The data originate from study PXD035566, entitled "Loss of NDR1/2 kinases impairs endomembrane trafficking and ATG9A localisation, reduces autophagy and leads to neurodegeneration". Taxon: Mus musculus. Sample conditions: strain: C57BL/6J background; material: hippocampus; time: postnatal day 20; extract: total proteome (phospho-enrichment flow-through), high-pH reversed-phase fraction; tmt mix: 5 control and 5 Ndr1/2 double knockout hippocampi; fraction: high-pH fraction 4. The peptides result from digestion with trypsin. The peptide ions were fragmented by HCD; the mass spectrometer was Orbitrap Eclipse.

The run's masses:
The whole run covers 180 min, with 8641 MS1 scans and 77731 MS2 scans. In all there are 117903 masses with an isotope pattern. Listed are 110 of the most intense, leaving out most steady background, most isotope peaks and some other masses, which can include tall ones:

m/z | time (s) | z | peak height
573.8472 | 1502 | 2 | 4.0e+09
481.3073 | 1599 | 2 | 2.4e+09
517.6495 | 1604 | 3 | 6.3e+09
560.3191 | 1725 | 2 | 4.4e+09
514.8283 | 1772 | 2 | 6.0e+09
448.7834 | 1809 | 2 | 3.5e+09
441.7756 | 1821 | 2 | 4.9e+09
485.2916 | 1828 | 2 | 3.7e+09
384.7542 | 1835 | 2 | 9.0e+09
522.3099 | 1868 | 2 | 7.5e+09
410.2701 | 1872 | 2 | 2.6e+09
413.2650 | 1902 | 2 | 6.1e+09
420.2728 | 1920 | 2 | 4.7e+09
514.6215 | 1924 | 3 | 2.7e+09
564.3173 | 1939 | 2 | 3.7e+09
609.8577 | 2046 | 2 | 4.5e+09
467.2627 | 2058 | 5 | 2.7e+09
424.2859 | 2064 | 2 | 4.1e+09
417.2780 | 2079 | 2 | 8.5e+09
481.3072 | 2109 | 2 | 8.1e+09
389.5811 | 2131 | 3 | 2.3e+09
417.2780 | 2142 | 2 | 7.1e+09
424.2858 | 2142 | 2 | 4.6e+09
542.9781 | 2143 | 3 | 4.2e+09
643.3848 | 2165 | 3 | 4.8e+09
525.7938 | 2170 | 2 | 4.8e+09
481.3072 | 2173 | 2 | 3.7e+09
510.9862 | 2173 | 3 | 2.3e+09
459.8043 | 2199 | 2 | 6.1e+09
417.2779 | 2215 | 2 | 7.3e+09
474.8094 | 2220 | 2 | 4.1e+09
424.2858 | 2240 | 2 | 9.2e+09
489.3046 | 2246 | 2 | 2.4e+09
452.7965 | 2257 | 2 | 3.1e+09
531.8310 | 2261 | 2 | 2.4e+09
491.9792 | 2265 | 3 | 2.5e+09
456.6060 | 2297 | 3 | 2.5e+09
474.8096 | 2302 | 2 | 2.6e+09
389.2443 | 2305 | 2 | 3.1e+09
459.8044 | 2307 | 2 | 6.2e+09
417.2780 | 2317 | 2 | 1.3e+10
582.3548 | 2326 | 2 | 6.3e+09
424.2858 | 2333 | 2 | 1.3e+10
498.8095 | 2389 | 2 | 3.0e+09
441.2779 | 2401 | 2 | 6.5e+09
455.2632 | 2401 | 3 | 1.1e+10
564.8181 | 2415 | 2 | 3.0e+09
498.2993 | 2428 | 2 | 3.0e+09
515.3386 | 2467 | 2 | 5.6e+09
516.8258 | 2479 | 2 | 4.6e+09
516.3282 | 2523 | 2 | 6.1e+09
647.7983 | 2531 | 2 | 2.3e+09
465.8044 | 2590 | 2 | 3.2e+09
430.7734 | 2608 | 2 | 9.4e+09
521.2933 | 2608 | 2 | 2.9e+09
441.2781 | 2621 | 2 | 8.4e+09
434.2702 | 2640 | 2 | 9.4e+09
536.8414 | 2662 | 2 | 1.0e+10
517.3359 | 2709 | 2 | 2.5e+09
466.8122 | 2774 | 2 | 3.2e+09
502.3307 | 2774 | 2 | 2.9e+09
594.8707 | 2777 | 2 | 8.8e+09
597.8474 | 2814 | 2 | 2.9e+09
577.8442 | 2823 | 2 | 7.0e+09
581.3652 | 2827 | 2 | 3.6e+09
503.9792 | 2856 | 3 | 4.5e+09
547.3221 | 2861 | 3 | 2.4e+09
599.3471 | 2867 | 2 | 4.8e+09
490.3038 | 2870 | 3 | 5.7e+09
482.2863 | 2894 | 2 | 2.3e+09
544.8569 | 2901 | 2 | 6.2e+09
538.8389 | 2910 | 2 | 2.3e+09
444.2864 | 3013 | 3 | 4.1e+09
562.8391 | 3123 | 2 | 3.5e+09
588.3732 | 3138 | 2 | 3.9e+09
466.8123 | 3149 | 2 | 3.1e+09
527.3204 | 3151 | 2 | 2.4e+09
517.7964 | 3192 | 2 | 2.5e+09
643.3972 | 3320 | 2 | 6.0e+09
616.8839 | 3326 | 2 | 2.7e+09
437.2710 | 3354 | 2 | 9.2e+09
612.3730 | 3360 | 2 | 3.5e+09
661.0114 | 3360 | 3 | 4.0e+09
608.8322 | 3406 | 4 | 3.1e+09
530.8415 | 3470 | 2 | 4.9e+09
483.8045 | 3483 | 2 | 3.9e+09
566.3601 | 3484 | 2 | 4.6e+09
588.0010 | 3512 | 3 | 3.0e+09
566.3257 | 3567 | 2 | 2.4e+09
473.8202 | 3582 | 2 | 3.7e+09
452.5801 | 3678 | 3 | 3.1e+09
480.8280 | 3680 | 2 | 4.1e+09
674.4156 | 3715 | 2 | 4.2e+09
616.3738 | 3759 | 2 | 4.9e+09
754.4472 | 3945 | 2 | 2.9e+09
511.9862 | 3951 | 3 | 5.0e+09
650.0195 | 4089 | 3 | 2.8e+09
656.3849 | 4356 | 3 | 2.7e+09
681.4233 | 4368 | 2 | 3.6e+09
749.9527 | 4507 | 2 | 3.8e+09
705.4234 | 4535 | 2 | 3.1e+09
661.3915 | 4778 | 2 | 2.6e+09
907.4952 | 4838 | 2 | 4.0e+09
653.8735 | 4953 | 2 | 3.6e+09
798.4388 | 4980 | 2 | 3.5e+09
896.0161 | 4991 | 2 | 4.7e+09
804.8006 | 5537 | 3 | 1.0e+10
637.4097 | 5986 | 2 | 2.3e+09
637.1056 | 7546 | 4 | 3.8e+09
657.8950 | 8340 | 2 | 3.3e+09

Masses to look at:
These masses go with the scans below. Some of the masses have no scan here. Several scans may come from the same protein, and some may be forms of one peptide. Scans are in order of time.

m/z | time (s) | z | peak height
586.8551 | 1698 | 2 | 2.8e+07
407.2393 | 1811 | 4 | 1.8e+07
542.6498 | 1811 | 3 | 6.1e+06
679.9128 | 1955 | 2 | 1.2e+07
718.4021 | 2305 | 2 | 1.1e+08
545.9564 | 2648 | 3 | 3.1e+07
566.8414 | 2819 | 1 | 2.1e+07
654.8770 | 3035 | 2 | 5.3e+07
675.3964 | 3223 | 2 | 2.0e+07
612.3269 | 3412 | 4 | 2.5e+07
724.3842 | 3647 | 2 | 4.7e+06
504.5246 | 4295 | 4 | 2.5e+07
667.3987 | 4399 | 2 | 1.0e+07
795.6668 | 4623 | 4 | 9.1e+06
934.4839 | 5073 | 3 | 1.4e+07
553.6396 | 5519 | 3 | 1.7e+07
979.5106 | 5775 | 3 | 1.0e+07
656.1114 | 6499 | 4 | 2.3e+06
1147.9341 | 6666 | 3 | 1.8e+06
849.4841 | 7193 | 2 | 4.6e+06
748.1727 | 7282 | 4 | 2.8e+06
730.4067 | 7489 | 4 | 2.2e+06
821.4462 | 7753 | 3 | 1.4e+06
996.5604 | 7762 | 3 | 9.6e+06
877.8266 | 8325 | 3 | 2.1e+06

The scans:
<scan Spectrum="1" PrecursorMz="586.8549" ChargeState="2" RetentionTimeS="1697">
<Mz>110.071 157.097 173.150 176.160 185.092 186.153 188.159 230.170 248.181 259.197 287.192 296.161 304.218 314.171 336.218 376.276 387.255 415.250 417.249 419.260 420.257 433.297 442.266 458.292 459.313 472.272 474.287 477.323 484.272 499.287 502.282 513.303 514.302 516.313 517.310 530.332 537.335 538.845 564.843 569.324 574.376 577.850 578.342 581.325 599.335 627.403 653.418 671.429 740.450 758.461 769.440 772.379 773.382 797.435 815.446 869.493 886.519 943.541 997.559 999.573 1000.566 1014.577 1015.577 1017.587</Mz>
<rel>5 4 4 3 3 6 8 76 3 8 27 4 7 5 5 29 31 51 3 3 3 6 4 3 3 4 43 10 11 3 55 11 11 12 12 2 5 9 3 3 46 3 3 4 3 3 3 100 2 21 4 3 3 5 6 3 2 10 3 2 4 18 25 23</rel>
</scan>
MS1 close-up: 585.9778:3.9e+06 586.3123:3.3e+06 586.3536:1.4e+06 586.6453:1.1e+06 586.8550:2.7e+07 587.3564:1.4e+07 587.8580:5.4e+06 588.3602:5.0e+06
ID: [+229.1629]-GQSPPTK[+229.1629]
Est. probability: 99%
Protein: Misshapen-like kinase 1 (Mink1, Q9JM52)
Peaks accounted for:
* 157.097 = int SP-CO
* 185.092 = int SP
* 230.170 = whole tag
* 259.197 = a1
* 287.192 = b1
* 296.161 = int PPT
* 336.218 = y4^2+
* 376.276 = y1
* 387.255 = a2
* 415.250 = b2
* 459.313 = y2-H2O
* 474.287 = a3
* 477.323 = y2
* 484.272 = b3-H2O
* 502.282 = b3
* 574.376 = y3
* 577.850 = prec-H2O^2+
* 578.342 = prec-NH3^2+
* 581.325 = b4-H2O
* 599.335 = b4
* 653.418 = y4-H2O
* 671.429 = y4
* 740.450 = y5-H2O
* 758.461 = y5
* 769.440 = a6
* 797.435 = b6
* 869.493 = y6-NH3
* 886.519 = y6

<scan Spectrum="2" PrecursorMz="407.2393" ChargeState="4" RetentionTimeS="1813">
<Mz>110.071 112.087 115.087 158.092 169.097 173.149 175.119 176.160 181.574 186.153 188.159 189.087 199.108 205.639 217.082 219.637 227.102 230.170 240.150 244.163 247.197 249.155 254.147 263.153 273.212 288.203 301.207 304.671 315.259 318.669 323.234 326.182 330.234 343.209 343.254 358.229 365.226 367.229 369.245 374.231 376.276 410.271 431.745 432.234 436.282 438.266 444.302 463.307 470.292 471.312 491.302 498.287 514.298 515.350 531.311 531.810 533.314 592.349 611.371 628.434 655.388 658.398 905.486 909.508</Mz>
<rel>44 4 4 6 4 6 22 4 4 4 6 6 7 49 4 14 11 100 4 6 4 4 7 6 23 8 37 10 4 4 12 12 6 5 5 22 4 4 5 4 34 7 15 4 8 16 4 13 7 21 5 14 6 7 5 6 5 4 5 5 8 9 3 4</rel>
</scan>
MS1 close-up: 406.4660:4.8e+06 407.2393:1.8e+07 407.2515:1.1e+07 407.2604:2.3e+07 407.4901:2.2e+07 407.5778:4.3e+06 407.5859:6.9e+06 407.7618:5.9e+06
ID: [+229.1629]-AHSETPEIRK[+229.1629]
Est. probability: 99%
Protein: Misshapen-like kinase 1 (Mink1, Q9JM52)
Peaks accounted for:
* 110.071 = imm. H
* 112.087 = imm. R-NH3
* 219.637 = b2^2+
* 230.170 = whole tag
* 254.147 = b3-H2O^2+
* 263.153 = b3^2+
* 273.212 = a1
* 301.207 = b1
* 318.669 = b4-H2O^2+
* 323.234 = y3^2+
* 376.276 = y1
* 410.271 = a2
* 436.282 = y5^2+
* 438.266 = b2
* 515.350 = y2-NH3
* 628.434 = y3-NH3

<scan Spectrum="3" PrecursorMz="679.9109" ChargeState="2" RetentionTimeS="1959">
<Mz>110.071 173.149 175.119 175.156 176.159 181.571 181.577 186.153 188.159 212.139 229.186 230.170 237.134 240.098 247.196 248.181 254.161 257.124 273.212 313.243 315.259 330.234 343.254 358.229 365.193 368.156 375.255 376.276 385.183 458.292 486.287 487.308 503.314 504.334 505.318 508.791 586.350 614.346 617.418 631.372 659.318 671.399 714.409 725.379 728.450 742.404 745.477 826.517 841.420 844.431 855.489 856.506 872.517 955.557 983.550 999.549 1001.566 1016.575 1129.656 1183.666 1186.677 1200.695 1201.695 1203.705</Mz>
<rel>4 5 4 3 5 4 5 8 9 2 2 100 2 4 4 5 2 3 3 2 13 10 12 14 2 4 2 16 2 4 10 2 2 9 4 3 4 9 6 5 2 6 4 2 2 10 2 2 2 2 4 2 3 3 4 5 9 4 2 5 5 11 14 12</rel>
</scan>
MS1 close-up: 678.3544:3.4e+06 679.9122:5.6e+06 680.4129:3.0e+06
ID: [+229.1629]-QQQQLQK[+229.1629]
Est. probability: 70%
Other possibilities: [+229.1629]-QQQQIQK[+229.1629] 25%
The sequence fits with Ile and with Leu.
Protein: Misshapen-like kinase 1 (Mink1, Q9JM52) (or a close relative)
Peaks accounted for (best match):
* 230.170 = whole tag
* 330.234 = a1
* 358.229 = b1
* 376.276 = y1
* 385.183 = int QQQ
* 458.292 = a2
* 486.287 = b2
* 487.308 = y2-NH3
* 504.334 = y2
* 586.350 = a3
* 614.346 = b3
* 617.418 = y3
* 671.399 = prec-NH3^2+
* 714.409 = a4
* 725.379 = b4-NH3
* 728.450 = y4-NH3
* 742.404 = b4
* 745.477 = y4
* 855.489 = b5
* 856.506 = y5-NH3
* 955.557 = a6
* 983.550 = b6

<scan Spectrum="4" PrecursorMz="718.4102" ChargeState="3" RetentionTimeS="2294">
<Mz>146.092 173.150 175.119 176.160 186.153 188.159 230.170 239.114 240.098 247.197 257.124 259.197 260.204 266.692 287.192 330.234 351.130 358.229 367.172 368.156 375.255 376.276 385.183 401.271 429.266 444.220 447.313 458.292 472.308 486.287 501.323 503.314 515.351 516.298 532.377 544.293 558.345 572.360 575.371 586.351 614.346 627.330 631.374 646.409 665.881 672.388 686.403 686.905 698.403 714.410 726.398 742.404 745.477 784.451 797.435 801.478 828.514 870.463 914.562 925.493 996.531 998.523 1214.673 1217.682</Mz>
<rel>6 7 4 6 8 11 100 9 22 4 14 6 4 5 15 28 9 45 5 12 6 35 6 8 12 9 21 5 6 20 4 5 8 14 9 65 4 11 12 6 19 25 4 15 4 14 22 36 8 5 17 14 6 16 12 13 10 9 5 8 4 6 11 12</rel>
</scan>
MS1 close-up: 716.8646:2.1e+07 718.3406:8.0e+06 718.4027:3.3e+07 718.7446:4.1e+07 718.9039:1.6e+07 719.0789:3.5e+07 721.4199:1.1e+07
ID: [+229.1629]-QQQQQQQILPGDRK[+229.1629]
Est. probability: 99%
Protein: Misshapen-like kinase 1 (Mink1, Q9JM52)
Peaks accounted for:
* 230.170 = whole tag
* 266.692 = y2^2+
* 330.234 = a1
* 358.229 = b1
* 376.276 = y1
* 385.183 = int QQQ
* 458.292 = a2
* 486.287 = b2
* 515.351 = y2-NH3
* 532.377 = y2
* 586.351 = a3
* 614.346 = b3
* 714.410 = a4
* 742.404 = b4
* 784.451 = y5-NH3
* 801.478 = y5
* 870.463 = b5
* 914.562 = y6
* 998.523 = b6

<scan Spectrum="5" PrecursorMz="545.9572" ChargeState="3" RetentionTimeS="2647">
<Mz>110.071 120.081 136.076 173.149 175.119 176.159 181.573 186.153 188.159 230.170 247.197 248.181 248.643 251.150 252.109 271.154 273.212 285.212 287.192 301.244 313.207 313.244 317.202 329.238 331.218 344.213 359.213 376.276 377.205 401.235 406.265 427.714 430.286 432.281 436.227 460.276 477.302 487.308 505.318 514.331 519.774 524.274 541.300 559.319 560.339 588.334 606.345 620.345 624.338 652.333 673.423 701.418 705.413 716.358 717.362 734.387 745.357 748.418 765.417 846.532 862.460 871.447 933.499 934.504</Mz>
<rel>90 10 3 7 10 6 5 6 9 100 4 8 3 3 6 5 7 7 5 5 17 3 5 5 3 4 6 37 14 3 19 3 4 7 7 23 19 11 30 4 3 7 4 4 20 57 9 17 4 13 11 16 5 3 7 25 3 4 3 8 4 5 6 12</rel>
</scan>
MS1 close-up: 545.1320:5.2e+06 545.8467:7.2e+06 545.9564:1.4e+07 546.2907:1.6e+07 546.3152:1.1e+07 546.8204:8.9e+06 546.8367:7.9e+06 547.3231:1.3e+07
ID: [+229.1629]-M[+15.9949]FQLHNDEK[+229.1629]
Est. probability: 99%
Protein: Acyl-coenzyme A thioesterase 9, mitochondrial (Acot9, Q9R0X4)
Peaks accounted for:
* 110.071 = imm. H
* 120.081 = imm. F
* 230.170 = whole tag
* 376.276 = y1
* 377.205 = b1
* 427.714 = y5-NH3^2+
* 436.227 = y5^2+
* 460.276 = b2-CH4SO
* 487.308 = y2-H2O
* 505.318 = y2
* 524.274 = b2
* 588.334 = b3-CH4SO
* 620.345 = y3
* 624.338 = a3
* 652.333 = b3
* 701.418 = b4-CH4SO
* 717.362 = y4-NH3
* 734.387 = y4
* 765.417 = b4
* 871.447 = y5

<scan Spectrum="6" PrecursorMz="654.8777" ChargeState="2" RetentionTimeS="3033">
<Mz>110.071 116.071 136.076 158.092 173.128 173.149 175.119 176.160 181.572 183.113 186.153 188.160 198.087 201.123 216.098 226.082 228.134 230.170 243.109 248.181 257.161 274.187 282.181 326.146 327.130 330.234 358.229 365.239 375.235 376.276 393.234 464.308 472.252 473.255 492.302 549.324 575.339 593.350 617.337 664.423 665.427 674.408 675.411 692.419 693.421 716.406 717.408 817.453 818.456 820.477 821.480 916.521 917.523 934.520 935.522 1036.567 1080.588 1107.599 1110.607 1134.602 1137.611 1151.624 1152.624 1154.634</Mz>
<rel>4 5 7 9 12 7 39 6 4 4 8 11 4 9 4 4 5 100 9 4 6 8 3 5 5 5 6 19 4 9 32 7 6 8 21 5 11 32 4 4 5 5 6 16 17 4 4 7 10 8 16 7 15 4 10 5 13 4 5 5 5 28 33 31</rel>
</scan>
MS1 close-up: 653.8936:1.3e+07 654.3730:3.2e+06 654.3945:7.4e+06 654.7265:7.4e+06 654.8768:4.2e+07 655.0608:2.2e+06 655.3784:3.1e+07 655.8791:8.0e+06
ID: [+229.1629]-YVTVQNTVR
Est. probability: 99%
Protein: Acyl-coenzyme A thioesterase 9, mitochondrial (Acot9, Q9R0X4) (or a close relative)
Peaks accounted for:
* 136.076 = imm. Y
* 158.092 = y1-NH3
* 175.119 = y1
* 230.170 = whole tag
* 257.161 = y2-NH3
* 274.187 = y2
* 365.239 = a1
* 375.235 = y3
* 393.234 = b1
* 464.308 = a2
* 472.252 = y4-NH3
* 492.302 = b2
* 575.339 = b3-H2O
* 593.350 = b3
* 617.337 = y5
* 664.423 = a4
* 674.408 = b4-H2O
* 692.419 = b4
* 716.406 = y6
* 817.453 = y7
* 820.477 = b5
* 916.521 = y8
* 934.520 = b6

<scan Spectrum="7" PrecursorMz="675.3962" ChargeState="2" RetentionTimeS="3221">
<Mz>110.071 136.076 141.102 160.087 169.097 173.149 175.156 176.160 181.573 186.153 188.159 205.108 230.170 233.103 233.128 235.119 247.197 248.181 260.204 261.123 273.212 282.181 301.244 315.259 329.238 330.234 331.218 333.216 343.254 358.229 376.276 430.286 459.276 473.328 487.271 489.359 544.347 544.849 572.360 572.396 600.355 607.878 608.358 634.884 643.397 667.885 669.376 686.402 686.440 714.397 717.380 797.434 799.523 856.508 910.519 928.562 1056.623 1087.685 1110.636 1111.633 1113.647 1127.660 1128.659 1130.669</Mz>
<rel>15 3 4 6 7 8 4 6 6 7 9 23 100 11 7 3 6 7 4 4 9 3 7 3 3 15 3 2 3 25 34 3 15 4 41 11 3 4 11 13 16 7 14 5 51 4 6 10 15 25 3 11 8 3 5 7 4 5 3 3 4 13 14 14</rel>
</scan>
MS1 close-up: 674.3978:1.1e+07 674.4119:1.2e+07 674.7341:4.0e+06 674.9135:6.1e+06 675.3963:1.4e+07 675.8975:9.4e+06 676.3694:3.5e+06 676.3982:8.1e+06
ID: [+229.1629]-QEINM[+15.9949]LK[+229.1629]
Est. probability: 99%
Protein: Misshapen-like kinase 1 (Mink1, Q9JM52) (or a close relative)
Peaks accounted for:
* 230.170 = whole tag
* 330.234 = a1
* 358.229 = b1
* 376.276 = y1
* 459.276 = a2
* 487.271 = b2
* 489.359 = y2
* 572.360 = a3
* 572.396 = y3-CH4SO
* 600.355 = b3
* 643.397 = prec-CH4SO^2+
* 686.402 = a4
* 686.440 = y4-CH4SO
* 714.397 = b4
* 797.434 = b5-CH4SO
* 799.523 = y5-CH4SO
* 910.519 = b6-CH4SO
* 928.562 = y6-CH4SO

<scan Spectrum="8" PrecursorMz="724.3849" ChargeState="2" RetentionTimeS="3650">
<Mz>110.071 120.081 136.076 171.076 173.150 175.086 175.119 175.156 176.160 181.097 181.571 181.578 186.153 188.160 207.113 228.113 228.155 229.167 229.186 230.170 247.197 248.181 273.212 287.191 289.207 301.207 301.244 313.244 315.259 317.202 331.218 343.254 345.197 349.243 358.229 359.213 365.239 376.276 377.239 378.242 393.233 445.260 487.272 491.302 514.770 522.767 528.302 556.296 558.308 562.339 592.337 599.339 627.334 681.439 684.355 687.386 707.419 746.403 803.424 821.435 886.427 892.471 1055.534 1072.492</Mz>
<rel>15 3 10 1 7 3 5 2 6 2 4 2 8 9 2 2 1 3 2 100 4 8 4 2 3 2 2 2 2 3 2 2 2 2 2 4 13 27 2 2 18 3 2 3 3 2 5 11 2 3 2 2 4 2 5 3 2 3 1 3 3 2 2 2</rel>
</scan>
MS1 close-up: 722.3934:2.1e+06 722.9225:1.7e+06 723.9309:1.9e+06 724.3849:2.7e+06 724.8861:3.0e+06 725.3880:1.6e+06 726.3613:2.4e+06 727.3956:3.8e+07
ID: [+229.1629]-YYAGW[+15.9949]ADK[+229.1629]
Est. probability: 90%
Protein: Aldehyde dehydrogenase, mitochondrial (Aldh2, P47738) (or a close relative)
Peaks accounted for:
* 136.076 = imm. Y
* 230.170 = whole tag
* 365.239 = a1
* 376.276 = y1
* 393.233 = b1
* 491.302 = y2
* 528.302 = a2
* 556.296 = b2
* 562.339 = y3
* 599.339 = a3
* 627.334 = b3
* 684.355 = b4
* 746.403 = y4-H2O
* 803.424 = y5-H2O
* 821.435 = y5
* 886.427 = b5
* 892.471 = y6
* 1055.534 = y7
* 1072.492 = b7

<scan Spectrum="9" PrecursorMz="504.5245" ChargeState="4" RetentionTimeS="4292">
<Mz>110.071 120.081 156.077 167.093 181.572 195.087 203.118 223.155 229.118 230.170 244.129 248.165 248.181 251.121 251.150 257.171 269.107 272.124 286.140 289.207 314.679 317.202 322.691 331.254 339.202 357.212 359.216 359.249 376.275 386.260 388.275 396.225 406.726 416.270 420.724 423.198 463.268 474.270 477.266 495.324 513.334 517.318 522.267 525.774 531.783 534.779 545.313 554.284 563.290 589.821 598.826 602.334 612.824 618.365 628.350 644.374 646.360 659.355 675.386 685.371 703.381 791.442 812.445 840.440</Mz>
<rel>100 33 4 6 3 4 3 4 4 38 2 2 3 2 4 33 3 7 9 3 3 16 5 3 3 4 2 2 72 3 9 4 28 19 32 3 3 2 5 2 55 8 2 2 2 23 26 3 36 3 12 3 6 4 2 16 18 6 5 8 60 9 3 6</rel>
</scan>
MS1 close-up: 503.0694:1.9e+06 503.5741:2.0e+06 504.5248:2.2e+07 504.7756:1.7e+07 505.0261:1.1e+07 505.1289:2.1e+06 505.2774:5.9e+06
ID: [+229.1629]-SVETGHLDGVFMHK[+229.1629]
Est. probability: 99%
Protein: Misshapen-like kinase 1 (Mink1, Q9JM52) (or a close relative)
Peaks accounted for:
* 110.071 = imm. H
* 120.081 = imm. F
* 167.093 = int GH-CO
* 195.087 = int GH
* 223.155 = int HL-CO
* 229.118 = int VE
* 230.170 = whole tag
* 251.150 = int HL
* 257.171 = y2^2+
* 269.107 = int MH
* 272.124 = int DGV
* 286.140 = int LDG
* 289.207 = a1
* 317.202 = b1
* 322.691 = y3^2+
* 359.249 = y1-NH3
* 376.275 = y1
* 388.275 = a2
* 396.225 = y4^2+
* 416.270 = b2
* 420.724 = b6^2+
* 423.198 = int GHLD
* 474.270 = y6^2+
* 477.266 = b7^2+
* 495.324 = y2-H2O
* 513.334 = y2
* 517.318 = a3
* 525.774 = b8-H2O^2+
* 531.783 = y7^2+
* 534.779 = b8^2+
* 545.313 = b3
* 554.284 = b9-H2O^2+
* 563.290 = b9^2+
* 612.824 = b10^2+
* 618.365 = a4
* 628.350 = b4-H2O
* 644.374 = y3
* 646.360 = b4
* 675.386 = a5
* 685.371 = y10^2+
* 703.381 = b5
* 791.442 = y4
* 812.445 = a6
* 840.440 = b6

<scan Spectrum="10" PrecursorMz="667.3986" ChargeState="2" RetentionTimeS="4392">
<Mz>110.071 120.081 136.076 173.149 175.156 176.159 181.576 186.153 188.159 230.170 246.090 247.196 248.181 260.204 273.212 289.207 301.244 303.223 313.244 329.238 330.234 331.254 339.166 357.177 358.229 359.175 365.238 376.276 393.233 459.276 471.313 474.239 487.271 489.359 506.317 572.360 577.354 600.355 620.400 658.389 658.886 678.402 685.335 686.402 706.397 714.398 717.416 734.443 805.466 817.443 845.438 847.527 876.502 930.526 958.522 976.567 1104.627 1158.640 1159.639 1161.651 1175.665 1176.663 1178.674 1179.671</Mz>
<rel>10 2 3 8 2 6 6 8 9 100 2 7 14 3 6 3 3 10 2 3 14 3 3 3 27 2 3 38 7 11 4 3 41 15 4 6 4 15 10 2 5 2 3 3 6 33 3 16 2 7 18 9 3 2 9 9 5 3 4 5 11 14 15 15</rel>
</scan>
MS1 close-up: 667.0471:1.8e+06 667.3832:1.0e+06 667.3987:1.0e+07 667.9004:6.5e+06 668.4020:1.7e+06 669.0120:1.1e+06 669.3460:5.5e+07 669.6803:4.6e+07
Compared with scan 7, the neutral mass is about 16.00 Da lighter. The peaks in common include scan 7's b1, b2, b3, b4, y1 and y2.
ID: [+229.1629]-QEINMLK[+229.1629]
Est. probability: 99%
Protein: Misshapen-like kinase 1 (Mink1, Q9JM52) (or a close relative)
Peaks accounted for:
* 230.170 = whole tag
* 246.090 = int NM
* 330.234 = a1
* 339.166 = int EIN-H2O
* 357.177 = int EIN
* 358.229 = b1
* 359.175 = int INM
* 376.276 = y1
* 459.276 = a2
* 487.271 = b2
* 489.359 = y2
* 572.360 = a3
* 600.355 = b3
* 620.400 = y3
* 658.389 = prec-H2O^2+
* 658.886 = prec-NH3^2+
* 686.402 = a4
* 714.398 = b4
* 717.416 = y4-NH3
* 734.443 = y4
* 817.443 = a5
* 845.438 = b5
* 847.527 = y5
* 930.526 = a6
* 958.522 = b6
* 976.567 = y6

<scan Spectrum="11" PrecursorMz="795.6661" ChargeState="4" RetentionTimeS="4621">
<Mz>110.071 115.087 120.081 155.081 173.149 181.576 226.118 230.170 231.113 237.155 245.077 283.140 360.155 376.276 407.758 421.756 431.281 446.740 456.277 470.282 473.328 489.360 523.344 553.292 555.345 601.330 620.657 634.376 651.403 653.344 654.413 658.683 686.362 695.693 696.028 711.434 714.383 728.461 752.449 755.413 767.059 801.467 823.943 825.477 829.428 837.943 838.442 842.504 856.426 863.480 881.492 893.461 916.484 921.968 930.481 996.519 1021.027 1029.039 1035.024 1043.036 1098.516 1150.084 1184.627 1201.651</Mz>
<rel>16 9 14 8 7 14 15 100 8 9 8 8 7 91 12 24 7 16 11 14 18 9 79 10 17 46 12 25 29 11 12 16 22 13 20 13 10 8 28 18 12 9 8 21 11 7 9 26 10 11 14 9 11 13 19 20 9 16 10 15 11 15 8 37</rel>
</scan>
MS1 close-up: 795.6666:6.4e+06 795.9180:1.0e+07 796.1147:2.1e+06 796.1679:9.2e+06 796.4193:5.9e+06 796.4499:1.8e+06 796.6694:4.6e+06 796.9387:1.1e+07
ID: [+229.1629]-SRVVGNPFDSRTEQGPQVDETQFK[+229.1629]
Est. probability: 99%
Protein: Aldehyde dehydrogenase, mitochondrial (Aldh2, P47738)
Peaks accounted for:
* 120.081 = imm. F
* 155.081 = int GP
* 226.118 = int PQ
* 230.170 = whole tag
* 237.155 = b2^2+
* 245.077 = int DE
* 283.140 = int QGP
* 360.155 = int PFD
* 376.276 = y1
* 421.756 = b6^2+
* 456.277 = b2-NH3
* 470.282 = b7^2+
* 523.344 = y2
* 555.345 = b3-NH3
* 601.330 = b9^2+
* 620.657 = b15^3+
* 634.376 = y3-NH3
* 651.403 = y3
* 654.413 = b4-NH3
* 695.693 = b17^3+
* 696.028 = b17^3+ 13C
* 711.434 = b5-NH3
* 714.383 = b11-NH3^2+
* 728.461 = b5
* 752.449 = y4
* 767.059 = b19^3+
* 825.477 = b6-NH3
* 829.428 = b13-NH3^2+
* 837.943 = b13^2+
* 838.442 = b13^2+ 13C
* 842.504 = b6
* 863.480 = y5-H2O
* 881.492 = y5
* 893.461 = b14-NH3^2+
* 921.968 = b15-NH3^2+
* 930.481 = b15^2+
* 996.519 = y6
* 1043.036 = b17^2+
* 1150.084 = b19^2+
* 1184.627 = b9-NH3
* 1201.651 = b9

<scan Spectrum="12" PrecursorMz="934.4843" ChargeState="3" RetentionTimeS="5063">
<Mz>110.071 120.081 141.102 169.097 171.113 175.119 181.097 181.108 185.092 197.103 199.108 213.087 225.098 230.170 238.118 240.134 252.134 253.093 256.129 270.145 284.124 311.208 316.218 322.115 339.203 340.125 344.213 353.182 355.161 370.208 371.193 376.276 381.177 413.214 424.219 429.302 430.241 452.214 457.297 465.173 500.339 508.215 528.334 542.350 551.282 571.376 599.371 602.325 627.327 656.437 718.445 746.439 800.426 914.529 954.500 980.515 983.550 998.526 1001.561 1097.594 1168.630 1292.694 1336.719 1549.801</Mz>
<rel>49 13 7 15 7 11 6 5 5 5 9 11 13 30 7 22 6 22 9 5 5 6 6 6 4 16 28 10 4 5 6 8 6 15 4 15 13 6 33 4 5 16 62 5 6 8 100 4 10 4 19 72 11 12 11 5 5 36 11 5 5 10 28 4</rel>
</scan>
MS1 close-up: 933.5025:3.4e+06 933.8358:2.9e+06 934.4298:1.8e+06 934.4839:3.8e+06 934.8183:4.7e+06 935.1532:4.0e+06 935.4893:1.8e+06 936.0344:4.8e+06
ID: [+229.1629]-NLAAFPASHDPDPAAVPTPTATPSAR
Est. probability: 99%
Protein: Misshapen-like kinase 1 (Mink1, Q9JM52)
Peaks accounted for:
* 110.071 = imm. H
* 120.081 = imm. F
* 141.102 = int PA-CO
* 169.097 = int PA
* 171.113 = int AV
* 175.119 = y1
* 181.097 = int PT-H2O
* 185.092 = int PS
* 197.103 = int SH-CO
* 199.108 = int PT
* 213.087 = int DP
* 225.098 = int SH
* 230.170 = whole tag
* 238.118 = int PAS-H2O
* 240.134 = int PAA
* 252.134 = int PTA-H2O
* 253.093 = int HD
* 256.129 = int PAS
* 270.145 = int PTA
* 284.124 = int DPA
* 316.218 = a1
* 322.115 = int SHD-H2O
* 339.203 = int PAAV
* 340.125 = int SHD
* 344.213 = b1
* 355.161 = int DPAA
* 371.193 = int TPTA
* 381.177 = int PDPA
* 413.214 = y4-NH3
* 429.302 = a2
* 430.241 = y4
* 452.214 = int PDPAA
* 457.297 = b2
* 465.173 = int HDPD
* 500.339 = a3
* 508.215 = int PASHD
* 528.334 = b3
* 551.282 = int PDPAAV
* 571.376 = a4
* 599.371 = b4
* 602.325 = y6
* 627.327 = b10^2+
* 718.445 = a5
* 746.439 = b5
* 800.426 = y8
* 914.529 = b7
* 980.515 = y10-H2O
* 983.550 = b8-H2O
* 998.526 = y10
* 1001.561 = b8
* 1097.594 = y11
* 1168.630 = y12
* 1336.719 = y14

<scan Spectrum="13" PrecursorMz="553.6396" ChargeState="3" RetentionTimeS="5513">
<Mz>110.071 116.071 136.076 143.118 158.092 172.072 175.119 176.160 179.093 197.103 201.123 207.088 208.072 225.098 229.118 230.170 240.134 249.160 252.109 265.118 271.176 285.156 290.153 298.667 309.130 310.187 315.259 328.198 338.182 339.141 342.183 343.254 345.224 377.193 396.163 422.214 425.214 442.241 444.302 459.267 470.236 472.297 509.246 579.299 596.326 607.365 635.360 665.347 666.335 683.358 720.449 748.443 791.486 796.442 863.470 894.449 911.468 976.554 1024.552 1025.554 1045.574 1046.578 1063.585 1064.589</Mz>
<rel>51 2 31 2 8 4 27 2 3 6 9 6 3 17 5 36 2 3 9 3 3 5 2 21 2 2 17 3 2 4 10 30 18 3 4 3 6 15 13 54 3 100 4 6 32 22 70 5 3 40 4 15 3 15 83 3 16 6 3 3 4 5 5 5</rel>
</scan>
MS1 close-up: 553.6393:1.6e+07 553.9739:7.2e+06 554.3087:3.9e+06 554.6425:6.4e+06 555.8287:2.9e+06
ID: [+229.1629]-IEYLDLSHNGLR
Est. probability: 99%
Protein: Nischarin (Nisch, Q80TM9)
Peaks accounted for:
* 110.071 = imm. H
* 136.076 = imm. Y
* 158.092 = y1-NH3
* 172.072 = int NG
* 175.119 = y1
* 197.103 = int SH-CO
* 201.123 = int LS
* 207.088 = int SH-H2O
* 225.098 = int SH
* 229.118 = int LD
* 230.170 = whole tag
* 252.109 = int HN
* 271.176 = y2-NH3
* 285.156 = int NGL
* 290.153 = y5-NH3^2+
* 298.667 = y5^2+
* 309.130 = int HNG
* 315.259 = a1
* 328.198 = y3-NH3
* 338.182 = int LSH
* 339.141 = int SHN
* 342.183 = y6^2+
* 343.254 = b1
* 345.224 = y3
* 396.163 = int SHNG
* 422.214 = int HNGL
* 442.241 = y4-NH3
* 444.302 = a2
* 459.267 = y4
* 472.297 = b2
* 579.299 = y5-NH3
* 596.326 = y5
* 607.365 = a3
* 635.360 = b3
* 665.347 = y6-H2O
* 666.335 = y6-NH3
* 683.358 = y6
* 720.449 = a4
* 748.443 = b4
* 796.442 = y7
* 863.470 = b5
* 894.449 = y8-NH3
* 911.468 = y8
* 976.554 = b6
* 1024.552 = y9
* 1025.554 = y9 13C
* 1045.574 = b7-H2O
* 1046.578 = b7-H2O 13C
* 1063.585 = b7
* 1064.589 = b7 13C

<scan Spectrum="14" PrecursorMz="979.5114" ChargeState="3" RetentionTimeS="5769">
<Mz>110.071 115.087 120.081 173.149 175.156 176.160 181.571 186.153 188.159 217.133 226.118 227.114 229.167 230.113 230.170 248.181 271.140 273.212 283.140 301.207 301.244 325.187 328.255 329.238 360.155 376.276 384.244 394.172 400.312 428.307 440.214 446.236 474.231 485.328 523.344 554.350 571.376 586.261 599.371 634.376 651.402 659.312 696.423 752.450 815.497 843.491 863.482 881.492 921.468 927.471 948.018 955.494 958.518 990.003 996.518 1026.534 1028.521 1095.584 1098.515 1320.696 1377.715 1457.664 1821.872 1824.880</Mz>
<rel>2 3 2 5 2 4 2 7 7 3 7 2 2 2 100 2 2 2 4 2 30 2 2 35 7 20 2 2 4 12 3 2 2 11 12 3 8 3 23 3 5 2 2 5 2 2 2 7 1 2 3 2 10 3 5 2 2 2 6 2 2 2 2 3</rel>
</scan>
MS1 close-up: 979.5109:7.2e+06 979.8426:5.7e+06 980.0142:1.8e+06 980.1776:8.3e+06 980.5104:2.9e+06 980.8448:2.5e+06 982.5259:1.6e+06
Against scan 11, this peptide measures about 243.12 Da lighter. Recurring here: scan 11's y1, y2, y3, y4, y5 and y6. Shifted by that mass, divided by the ion's charge: scan 11's b5 to 485.328 (b3 here), b6 to 599.371 (b4 here), b9 to 958.518 (b7 here), b17^2+ to 921.468 (b15^2+ here), b19^2+ to 1028.521 (b17^2+ here).
ID: [+229.1629]-VVGNPFDSRTEQGPQVDETQFK[+229.1629]
Est. probability: 99%
Protein: Aldehyde dehydrogenase, mitochondrial (Aldh2, P47738)
Peaks accounted for:
* 120.081 = imm. F
* 226.118 = int PQ
* 230.113 = int TQ
* 230.170 = whole tag
* 271.140 = int VGN
* 283.140 = int QGP
* 301.244 = a1
* 325.187 = int PQV
* 329.238 = b1
* 360.155 = int PFD
* 376.276 = y1
* 400.312 = a2
* 428.307 = b2
* 440.214 = int PQVD
* 474.231 = int SRTE
* 485.328 = b3
* 523.344 = y2
* 571.376 = a4
* 599.371 = b4
* 634.376 = y3-NH3
* 651.402 = y3
* 696.423 = b5
* 752.450 = y4
* 815.497 = a6
* 843.491 = b6
* 863.482 = y5-H2O
* 881.492 = y5
* 921.468 = b15^2+
* 958.518 = b7
* 990.003 = y15^2+
* 996.518 = y6
* 1028.521 = b17^2+
* 1095.584 = y7
* 1320.696 = y9
* 1377.715 = y10

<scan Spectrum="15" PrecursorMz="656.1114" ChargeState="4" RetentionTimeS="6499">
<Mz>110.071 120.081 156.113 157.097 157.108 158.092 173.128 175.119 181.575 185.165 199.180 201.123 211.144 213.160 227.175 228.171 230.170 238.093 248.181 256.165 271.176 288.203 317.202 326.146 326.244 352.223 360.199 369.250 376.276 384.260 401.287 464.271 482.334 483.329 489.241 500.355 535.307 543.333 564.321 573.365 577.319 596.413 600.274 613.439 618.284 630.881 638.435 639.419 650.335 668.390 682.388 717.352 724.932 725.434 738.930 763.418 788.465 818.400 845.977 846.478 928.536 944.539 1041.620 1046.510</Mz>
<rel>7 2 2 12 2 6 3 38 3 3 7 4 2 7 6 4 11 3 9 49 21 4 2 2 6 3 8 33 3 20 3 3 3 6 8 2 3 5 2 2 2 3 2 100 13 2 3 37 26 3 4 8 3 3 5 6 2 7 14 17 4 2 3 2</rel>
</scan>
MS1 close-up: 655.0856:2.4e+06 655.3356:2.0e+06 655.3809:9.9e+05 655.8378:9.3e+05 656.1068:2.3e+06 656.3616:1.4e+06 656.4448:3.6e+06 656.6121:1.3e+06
ID: [+229.1629]-SFADLPHRPLLVDLTVEEGQR
Est. probability: 99%
Protein: Misshapen-like kinase 1 (Mink1, Q9JM52)
Peaks accounted for:
* 110.071 = imm. H
* 120.081 = imm. F
* 157.108 = y1-H2O
* 158.092 = y1-NH3
* 175.119 = y1
* 230.170 = whole tag
* 317.202 = b1
* 326.244 = int LLV
* 360.199 = y3
* 464.271 = b2
* 489.241 = y4
* 535.307 = b3
* 564.321 = b13^3+
* 577.319 = b8^2+
* 600.274 = y5-H2O
* 618.284 = y5
* 650.335 = b4
* 682.388 = b10^2+
* 717.352 = y6
* 738.930 = b11^2+
* 763.418 = b5
* 788.465 = b12^2+
* 818.400 = y7
* 845.977 = b13^2+
* 846.478 = b13^2+ 13C
* 944.539 = b15-NH3^2+
* 1046.510 = y9

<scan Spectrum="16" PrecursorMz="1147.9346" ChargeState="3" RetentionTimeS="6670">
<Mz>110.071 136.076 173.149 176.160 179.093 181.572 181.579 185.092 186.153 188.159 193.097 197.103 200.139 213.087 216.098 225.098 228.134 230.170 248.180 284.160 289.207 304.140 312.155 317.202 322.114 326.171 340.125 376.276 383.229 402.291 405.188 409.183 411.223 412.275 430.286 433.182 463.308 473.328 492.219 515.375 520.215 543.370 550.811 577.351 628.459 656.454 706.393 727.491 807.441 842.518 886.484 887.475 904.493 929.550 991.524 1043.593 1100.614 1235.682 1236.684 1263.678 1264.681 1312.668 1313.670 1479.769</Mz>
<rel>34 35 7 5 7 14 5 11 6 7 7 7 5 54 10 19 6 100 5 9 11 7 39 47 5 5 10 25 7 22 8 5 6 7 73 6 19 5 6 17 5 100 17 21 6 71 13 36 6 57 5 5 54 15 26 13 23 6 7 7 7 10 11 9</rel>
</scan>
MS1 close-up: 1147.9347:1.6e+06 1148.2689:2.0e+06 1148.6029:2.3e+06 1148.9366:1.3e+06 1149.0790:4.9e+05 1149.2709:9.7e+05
ID: [+229.1629]-SLLLADSNGYTNLPDVVQPSHSPTENSK[+229.1629]
Est. probability: 99%
Protein: Misshapen-like kinase 1 (Mink1, Q9JM52)
Peaks accounted for:
* 110.071 = imm. H
* 136.076 = imm. Y
* 185.092 = int PS
* 197.103 = int SH-CO
* 200.139 = int NL-CO
* 213.087 = int PD
* 216.098 = int TN
* 225.098 = int SH
* 228.134 = int NL
* 230.170 = whole tag
* 289.207 = a1
* 312.155 = int PDV
* 317.202 = b1
* 326.171 = int LPD
* 376.276 = y1
* 402.291 = a2
* 409.183 = int PSHS
* 411.223 = int PDVV
* 412.275 = b2-H2O
* 430.286 = b2
* 463.308 = y2
* 515.375 = a3
* 543.370 = b3
* 577.351 = y3
* 628.459 = a4
* 656.454 = b4
* 706.393 = y4
* 727.491 = b5
* 807.441 = y5
* 842.518 = b6
* 886.484 = y6-H2O
* 887.475 = y6-NH3
* 904.493 = y6
* 929.550 = b7
* 991.524 = y7
* 1043.593 = b8
* 1100.614 = b9
* 1235.682 = a10
* 1236.684 = a10 13C
* 1263.678 = b10
* 1264.681 = b10 13C
* 1312.668 = y10
* 1313.670 = y10 13C

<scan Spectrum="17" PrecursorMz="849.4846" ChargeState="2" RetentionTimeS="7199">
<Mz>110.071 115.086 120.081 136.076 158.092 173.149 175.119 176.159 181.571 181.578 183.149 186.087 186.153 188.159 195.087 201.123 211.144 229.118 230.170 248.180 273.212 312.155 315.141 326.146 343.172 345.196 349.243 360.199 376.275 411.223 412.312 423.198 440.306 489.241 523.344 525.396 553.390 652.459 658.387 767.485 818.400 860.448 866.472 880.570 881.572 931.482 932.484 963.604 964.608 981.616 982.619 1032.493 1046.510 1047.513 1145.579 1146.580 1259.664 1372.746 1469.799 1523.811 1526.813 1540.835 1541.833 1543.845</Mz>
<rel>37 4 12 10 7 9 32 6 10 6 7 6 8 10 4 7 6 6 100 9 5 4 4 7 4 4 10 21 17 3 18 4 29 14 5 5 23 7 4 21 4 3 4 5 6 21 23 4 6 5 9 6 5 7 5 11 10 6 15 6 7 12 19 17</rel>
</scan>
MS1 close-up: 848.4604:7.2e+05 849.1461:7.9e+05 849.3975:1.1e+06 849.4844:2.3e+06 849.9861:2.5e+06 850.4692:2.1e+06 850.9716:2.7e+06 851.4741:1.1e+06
Relative to scan 15, this peptide measures about 923.46 Da lighter. Recurring here: scan 15's y1, y3, y4, y7 and y9.
ID: [+229.1629]-PLLVDLTVEEGQR
Est. probability: 99%
Protein: Misshapen-like kinase 1 (Mink1, Q9JM52) (or a close relative)
Peaks accounted for:
* 158.092 = y1-NH3
* 175.119 = y1
* 230.170 = whole tag
* 343.172 = y3-NH3
* 360.199 = y3
* 412.312 = a2
* 440.306 = b2
* 489.241 = y4
* 525.396 = a3
* 553.390 = b3
* 652.459 = b4
* 767.485 = b5
* 818.400 = y7
* 880.570 = b6
* 881.572 = b6 13C
* 931.482 = y8
* 932.484 = y8 13C
* 963.604 = b7-H2O
* 981.616 = b7
* 1046.510 = y9
* 1145.579 = y10

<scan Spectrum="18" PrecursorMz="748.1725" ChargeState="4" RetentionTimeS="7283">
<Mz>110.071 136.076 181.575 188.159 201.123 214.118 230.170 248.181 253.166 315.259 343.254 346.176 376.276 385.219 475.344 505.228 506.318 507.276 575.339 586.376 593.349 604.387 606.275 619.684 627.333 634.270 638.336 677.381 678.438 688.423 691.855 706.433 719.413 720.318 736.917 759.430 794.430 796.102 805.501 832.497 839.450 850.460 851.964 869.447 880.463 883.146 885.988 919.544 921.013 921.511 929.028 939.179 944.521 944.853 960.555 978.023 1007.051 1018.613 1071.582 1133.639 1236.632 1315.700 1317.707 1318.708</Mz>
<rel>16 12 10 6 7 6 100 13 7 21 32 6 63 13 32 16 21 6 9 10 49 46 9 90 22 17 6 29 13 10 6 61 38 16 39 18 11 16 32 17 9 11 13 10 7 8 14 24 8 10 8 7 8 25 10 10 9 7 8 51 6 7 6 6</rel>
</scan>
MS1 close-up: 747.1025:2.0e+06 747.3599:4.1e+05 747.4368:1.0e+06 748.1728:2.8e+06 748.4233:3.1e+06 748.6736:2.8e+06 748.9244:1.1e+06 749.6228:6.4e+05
ID: [+229.1629]-LYSLVNVDLRDNRIEQLDEVK[+229.1629]
Est. probability: 99%
Protein: Nischarin (Nisch, Q80TM9)
Peaks accounted for:
* 136.076 = imm. Y
* 201.123 = int SL
* 214.118 = int VN
* 230.170 = whole tag
* 315.259 = a1
* 343.254 = b1
* 376.276 = y1
* 385.219 = int DLR
* 475.344 = y2
* 506.318 = b2
* 575.339 = b3-H2O
* 586.376 = y3-H2O
* 593.349 = b3
* 604.387 = y3
* 619.684 = y13^3+
* 677.381 = b15^3+
* 678.438 = a4
* 688.423 = b4-H2O
* 706.433 = b4
* 719.413 = y4
* 736.917 = y10^2+
* 759.430 = b11^2+
* 794.430 = y11^2+
* 796.102 = b18^3+
* 805.501 = b5
* 832.497 = y5
* 883.146 = y20^3+
* 885.988 = b13-NH3^2+
* 919.544 = b6
* 929.028 = y13^2+
* 960.555 = y6
* 978.023 = y14-NH3^2+
* 1007.051 = b15-NH3^2+
* 1018.613 = b7
* 1071.582 = y7-H2O
* 1133.639 = b8
* 1315.700 = y20-NH3^2+

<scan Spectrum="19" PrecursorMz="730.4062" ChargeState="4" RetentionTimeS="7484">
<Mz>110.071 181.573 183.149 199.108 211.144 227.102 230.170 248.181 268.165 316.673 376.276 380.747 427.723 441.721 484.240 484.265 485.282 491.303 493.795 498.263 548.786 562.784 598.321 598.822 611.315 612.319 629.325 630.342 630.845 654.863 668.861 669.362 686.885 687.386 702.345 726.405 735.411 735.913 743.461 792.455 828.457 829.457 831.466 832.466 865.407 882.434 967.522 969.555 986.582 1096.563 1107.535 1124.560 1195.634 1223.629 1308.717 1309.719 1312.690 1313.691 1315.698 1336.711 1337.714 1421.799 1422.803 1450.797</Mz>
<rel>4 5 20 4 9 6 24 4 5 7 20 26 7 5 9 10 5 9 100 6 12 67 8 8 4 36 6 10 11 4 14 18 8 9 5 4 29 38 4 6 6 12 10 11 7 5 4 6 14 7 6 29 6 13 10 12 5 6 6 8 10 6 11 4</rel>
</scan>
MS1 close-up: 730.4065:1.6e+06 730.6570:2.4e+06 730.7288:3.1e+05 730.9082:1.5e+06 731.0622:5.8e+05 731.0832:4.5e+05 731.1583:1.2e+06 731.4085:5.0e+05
ID: [+229.1629]-MRDSYIEVLLPLGTDPELRDK[+229.1629]
Est. probability: 99%
Protein: Acyl-coenzyme A thioesterase 9, mitochondrial (Acot9, Q9R0X4)
Peaks accounted for:
* 183.149 = int LP-CO
* 199.108 = int PE-CO
* 211.144 = int LP
* 227.102 = int PE
* 230.170 = whole tag
* 268.165 = int PLG
* 316.673 = b3^2+
* 376.276 = y1
* 380.747 = y4^2+
* 441.721 = b5^2+
* 484.240 = int PLGTD
* 485.282 = y6-NH3^2+
* 491.303 = y2
* 493.795 = y6^2+
* 498.263 = b6^2+
* 562.784 = b7^2+
* 611.315 = int PELRD
* 612.319 = b8^2+
* 630.342 = y9^2+
* 630.845 = y9^2+ 13C
* 668.861 = b9^2+
* 669.362 = b9^2+ 13C
* 686.885 = y10^2+
* 687.386 = y10^2+ 13C
* 702.345 = b4-NH3
* 726.405 = y11-H2O^2+
* 735.411 = y11^2+
* 735.913 = y11^2+ 13C
* 743.461 = y4-NH3
* 865.407 = b5-NH3
* 882.434 = b5
* 969.555 = y6-NH3
* 986.582 = y6
* 1096.563 = a7
* 1107.535 = b7-NH3
* 1124.560 = b7
* 1195.634 = a8
* 1223.629 = b8
* 1308.717 = a9
* 1309.719 = a9 13C
* 1336.711 = b9
* 1337.714 = b9 13C

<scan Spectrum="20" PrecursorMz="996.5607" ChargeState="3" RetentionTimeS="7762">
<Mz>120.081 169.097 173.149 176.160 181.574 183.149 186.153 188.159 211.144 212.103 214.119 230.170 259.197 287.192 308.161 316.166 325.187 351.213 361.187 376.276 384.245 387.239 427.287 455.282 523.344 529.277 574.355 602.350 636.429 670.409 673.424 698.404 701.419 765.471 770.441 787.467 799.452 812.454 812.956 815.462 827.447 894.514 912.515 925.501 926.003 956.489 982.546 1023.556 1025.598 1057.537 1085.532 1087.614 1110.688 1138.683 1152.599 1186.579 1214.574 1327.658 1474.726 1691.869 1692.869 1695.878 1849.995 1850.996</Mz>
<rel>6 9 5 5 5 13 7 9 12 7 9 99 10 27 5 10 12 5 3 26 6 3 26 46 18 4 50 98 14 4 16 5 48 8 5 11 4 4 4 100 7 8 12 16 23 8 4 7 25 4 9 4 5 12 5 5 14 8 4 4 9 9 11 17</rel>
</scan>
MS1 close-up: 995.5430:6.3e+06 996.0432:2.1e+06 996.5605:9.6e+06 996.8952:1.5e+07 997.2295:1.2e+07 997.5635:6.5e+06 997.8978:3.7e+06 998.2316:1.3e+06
ID: [+229.1629]-GPAFVNPLIPENK[+229.1629]EEEELFK[+229.1629]
Est. probability: 99%
Protein: Acyl-coenzyme A thioesterase 9, mitochondrial (Acot9, Q9R0X4)
Peaks accounted for:
* 120.081 = imm. F
* 169.097 = int PA
* 183.149 = int PL-CO
* 211.144 = int PL
* 212.103 = int NP
* 214.119 = int VN
* 230.170 = whole tag
* 259.197 = a1
* 287.192 = b1
* 316.166 = int PAF
* 325.187 = int NPL
* 361.187 = int FVN
* 376.276 = y1
* 384.245 = b2
* 427.287 = a3
* 455.282 = b3
* 523.344 = y2
* 529.277 = int PAFVN
* 574.355 = a4
* 602.350 = b4
* 636.429 = y3
* 673.424 = a5
* 698.404 = int PENK[+229.1629]
* 701.419 = b5
* 765.471 = y4
* 787.467 = a6
* 812.454 = y9^2+
* 812.956 = y9^2+ 13C
* 815.462 = b6
* 827.447 = int PENK[+229.1629]E
* 894.514 = y5
* 912.515 = b7
* 925.501 = y11^2+
* 926.003 = y11^2+ 13C
* 956.489 = int PENK[+229.1629]EE
* 1023.556 = y6
* 1025.598 = b8
* 1110.688 = a9
* 1138.683 = b9
* 1152.599 = y7
* 1849.995 = y11
* 1850.996 = y11 13C

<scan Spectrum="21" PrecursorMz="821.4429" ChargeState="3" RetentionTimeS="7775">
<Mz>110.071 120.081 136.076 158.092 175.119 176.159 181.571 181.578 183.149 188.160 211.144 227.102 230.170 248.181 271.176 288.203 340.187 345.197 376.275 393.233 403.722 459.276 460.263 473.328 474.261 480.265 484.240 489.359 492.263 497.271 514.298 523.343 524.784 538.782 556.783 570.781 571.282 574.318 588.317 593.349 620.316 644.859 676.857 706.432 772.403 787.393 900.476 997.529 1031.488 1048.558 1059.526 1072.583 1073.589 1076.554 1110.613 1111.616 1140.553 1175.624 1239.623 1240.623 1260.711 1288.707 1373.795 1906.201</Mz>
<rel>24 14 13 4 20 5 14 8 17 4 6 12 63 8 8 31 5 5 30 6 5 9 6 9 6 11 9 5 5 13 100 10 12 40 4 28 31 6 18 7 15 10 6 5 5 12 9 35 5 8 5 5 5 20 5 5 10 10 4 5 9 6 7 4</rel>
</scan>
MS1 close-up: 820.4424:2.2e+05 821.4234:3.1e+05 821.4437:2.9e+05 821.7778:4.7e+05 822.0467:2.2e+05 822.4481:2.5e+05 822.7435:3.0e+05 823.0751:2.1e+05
ID: [+229.1629]-M[+15.9949]RDSYIEVLLPLGTDPELR
Est. probability: 99%
Protein: Acyl-coenzyme A thioesterase 9, mitochondrial (Acot9, Q9R0X4)
Peaks accounted for:
* 136.076 = imm. Y
* 158.092 = y1-NH3
* 175.119 = y1
* 230.170 = whole tag
* 271.176 = y2-NH3
* 288.203 = y2
* 340.187 = int PEL
* 484.240 = int PLGTD
* 497.271 = y4-NH3
* 514.298 = y4
* 570.781 = b7^2+
* 571.282 = b7^2+ 13C
* 620.316 = b8^2+
* 676.857 = b9^2+
* 787.393 = y7
* 900.476 = y8
* 997.529 = y9
* 1076.554 = b7-CH4SO
* 1110.613 = y10
* 1111.616 = y10 13C
* 1140.553 = b7
* 1175.624 = b8-CH4SO
* 1239.623 = b8
* 1240.623 = b8 13C
* 1288.707 = b9-CH4SO

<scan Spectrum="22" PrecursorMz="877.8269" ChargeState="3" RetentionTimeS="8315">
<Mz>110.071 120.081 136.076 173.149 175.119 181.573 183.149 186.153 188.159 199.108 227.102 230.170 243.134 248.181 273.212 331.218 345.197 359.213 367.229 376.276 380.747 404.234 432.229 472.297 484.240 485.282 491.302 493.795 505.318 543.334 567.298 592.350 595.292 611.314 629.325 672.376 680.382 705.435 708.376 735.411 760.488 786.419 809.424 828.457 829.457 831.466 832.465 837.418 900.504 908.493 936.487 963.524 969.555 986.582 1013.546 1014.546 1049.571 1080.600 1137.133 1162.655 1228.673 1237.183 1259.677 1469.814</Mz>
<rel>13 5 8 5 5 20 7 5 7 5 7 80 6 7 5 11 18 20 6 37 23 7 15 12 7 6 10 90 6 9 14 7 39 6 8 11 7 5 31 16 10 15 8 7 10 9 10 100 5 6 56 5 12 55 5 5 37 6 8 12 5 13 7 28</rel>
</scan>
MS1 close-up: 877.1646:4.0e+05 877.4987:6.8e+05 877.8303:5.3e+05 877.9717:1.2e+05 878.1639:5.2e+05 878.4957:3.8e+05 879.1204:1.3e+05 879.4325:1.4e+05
Against scan 19, this peptide measures about 287.14 Da lighter. Recurring here: that scan's y1, y2, y4^2+, y6, y6^2+ and y11^2+. Moved by the same mass: that scan's b5 to 595.292 (b3 here), b7 to 837.418 (b5 here), b8 to 936.487 (b6 here), b9 to 1049.571 (b7 here).
ID: [+229.1629]-DSYIEVLLPLGTDPELRDK[+229.1629]
Est. probability: 99%
Protein: Acyl-coenzyme A thioesterase 9, mitochondrial (Acot9, Q9R0X4) (or a close relative)
Peaks accounted for:
* 136.076 = imm. Y
* 199.108 = int PE-CO
* 227.102 = int PE
* 230.170 = whole tag
* 243.134 = int IE
* 345.197 = b1
* 376.276 = y1
* 380.747 = y4^2+
* 404.234 = a2
* 432.229 = b2
* 484.240 = int PLGTD
* 485.282 = y6-NH3^2+
* 491.302 = y2
* 493.795 = y6^2+
* 567.298 = a3
* 595.292 = b3
* 611.314 = int PELRD
* 680.382 = a4
* 708.376 = b4
* 735.411 = y11^2+
* 760.488 = y4
* 809.424 = a5
* 837.418 = b5
* 908.493 = a6
* 936.487 = b6
* 969.555 = y6-NH3
* 986.582 = y6
* 1049.571 = b7
* 1162.655 = b8
* 1259.677 = y9
* 1469.814 = y11

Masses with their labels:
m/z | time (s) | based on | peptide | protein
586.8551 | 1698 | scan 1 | [+229.1629]-GQSPPTK[+229.1629] | Mink1
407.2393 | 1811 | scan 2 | [+229.1629]-AHSETPEIRK[+229.1629] | Mink1
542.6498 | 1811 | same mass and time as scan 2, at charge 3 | [+229.1629]-AHSETPEIRK[+229.1629] | Mink1
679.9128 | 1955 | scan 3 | [+229.1629]-QQQQLQK[+229.1629] (I or L uncertain) | Mink1 (or a close relative)
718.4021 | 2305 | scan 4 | [+229.1629]-QQQQQQQILPGDRK[+229.1629] | Mink1
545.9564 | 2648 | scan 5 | [+229.1629]-M[+15.9949]FQLHNDEK[+229.1629] | Acot9
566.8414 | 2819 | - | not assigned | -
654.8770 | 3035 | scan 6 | [+229.1629]-YVTVQNTVR | Acot9 (or a close relative)
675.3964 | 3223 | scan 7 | [+229.1629]-QEINM[+15.9949]LK[+229.1629] | Mink1 (or a close relative)
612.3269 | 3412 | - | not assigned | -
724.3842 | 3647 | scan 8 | [+229.1629]-YYAGW[+15.9949]ADK[+229.1629] | Aldh2 (or a close relative)
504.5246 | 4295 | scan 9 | [+229.1629]-SVETGHLDGVFMHK[+229.1629] | Mink1 (or a close relative)
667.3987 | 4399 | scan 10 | [+229.1629]-QEINMLK[+229.1629] | Mink1 (or a close relative)
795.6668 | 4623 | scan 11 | [+229.1629]-SRVVGNPFDSRTEQGPQVDETQFK[+229.1629] | Aldh2
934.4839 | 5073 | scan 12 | [+229.1629]-NLAAFPASHDPDPAAVPTPTATPSAR | Mink1
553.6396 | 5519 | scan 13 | [+229.1629]-IEYLDLSHNGLR | Nisch
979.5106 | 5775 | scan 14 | [+229.1629]-VVGNPFDSRTEQGPQVDETQFK[+229.1629] | Aldh2
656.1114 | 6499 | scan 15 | [+229.1629]-SFADLPHRPLLVDLTVEEGQR | Mink1
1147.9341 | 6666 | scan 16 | [+229.1629]-SLLLADSNGYTNLPDVVQPSHSPTENSK[+229.1629] | Mink1
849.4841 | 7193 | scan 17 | [+229.1629]-PLLVDLTVEEGQR | Mink1 (or a close relative)
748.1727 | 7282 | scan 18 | [+229.1629]-LYSLVNVDLRDNRIEQLDEVK[+229.1629] | Nisch
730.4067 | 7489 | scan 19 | [+229.1629]-MRDSYIEVLLPLGTDPELRDK[+229.1629] | Acot9
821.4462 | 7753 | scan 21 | [+229.1629]-M[+15.9949]RDSYIEVLLPLGTDPELR | Acot9
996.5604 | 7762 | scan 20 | [+229.1629]-GPAFVNPLIPENK[+229.1629]EEEELFK[+229.1629] | Acot9
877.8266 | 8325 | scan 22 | [+229.1629]-DSYIEVLLPLGTDPELRDK[+229.1629] | Acot9 (or a close relative)

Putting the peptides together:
- Scans 1, 2, 3, 4, 7, 9, 10, 12, 15, 16 and 17: 10 peptides of Misshapen-like kinase 1 (Mink1, Q9JM52). These scans cover residues 68-74, 484-504, 611-636, 873-907, 980-989, 1132-1152 and 1254-1267 of its 1308 residues. 4 of the peptides could also come from a close relative.
- Scans 5, 6, 19, 20, 21 and 22: 6 peptides of Acyl-coenzyme A thioesterase 9, mitochondrial (Acot9, Q9R0X4). These scans cover residues 82-111, 184-192 and 212-231 of its 439 residues. 2 of the peptides could also come from a close relative.
- Scans 8, 11 and 14: 3 peptides of Aldehyde dehydrogenase, mitochondrial (Aldh2, P47738). These scans cover residues 150-157 and 347-370 of its 519 residues. 1 of the peptides could also come from a close relative.
- Scans 13 and 18: 2 peptides of Nischarin (Nisch, Q80TM9). These scans cover residues 314-325 and 378-398 of its 1593 residues.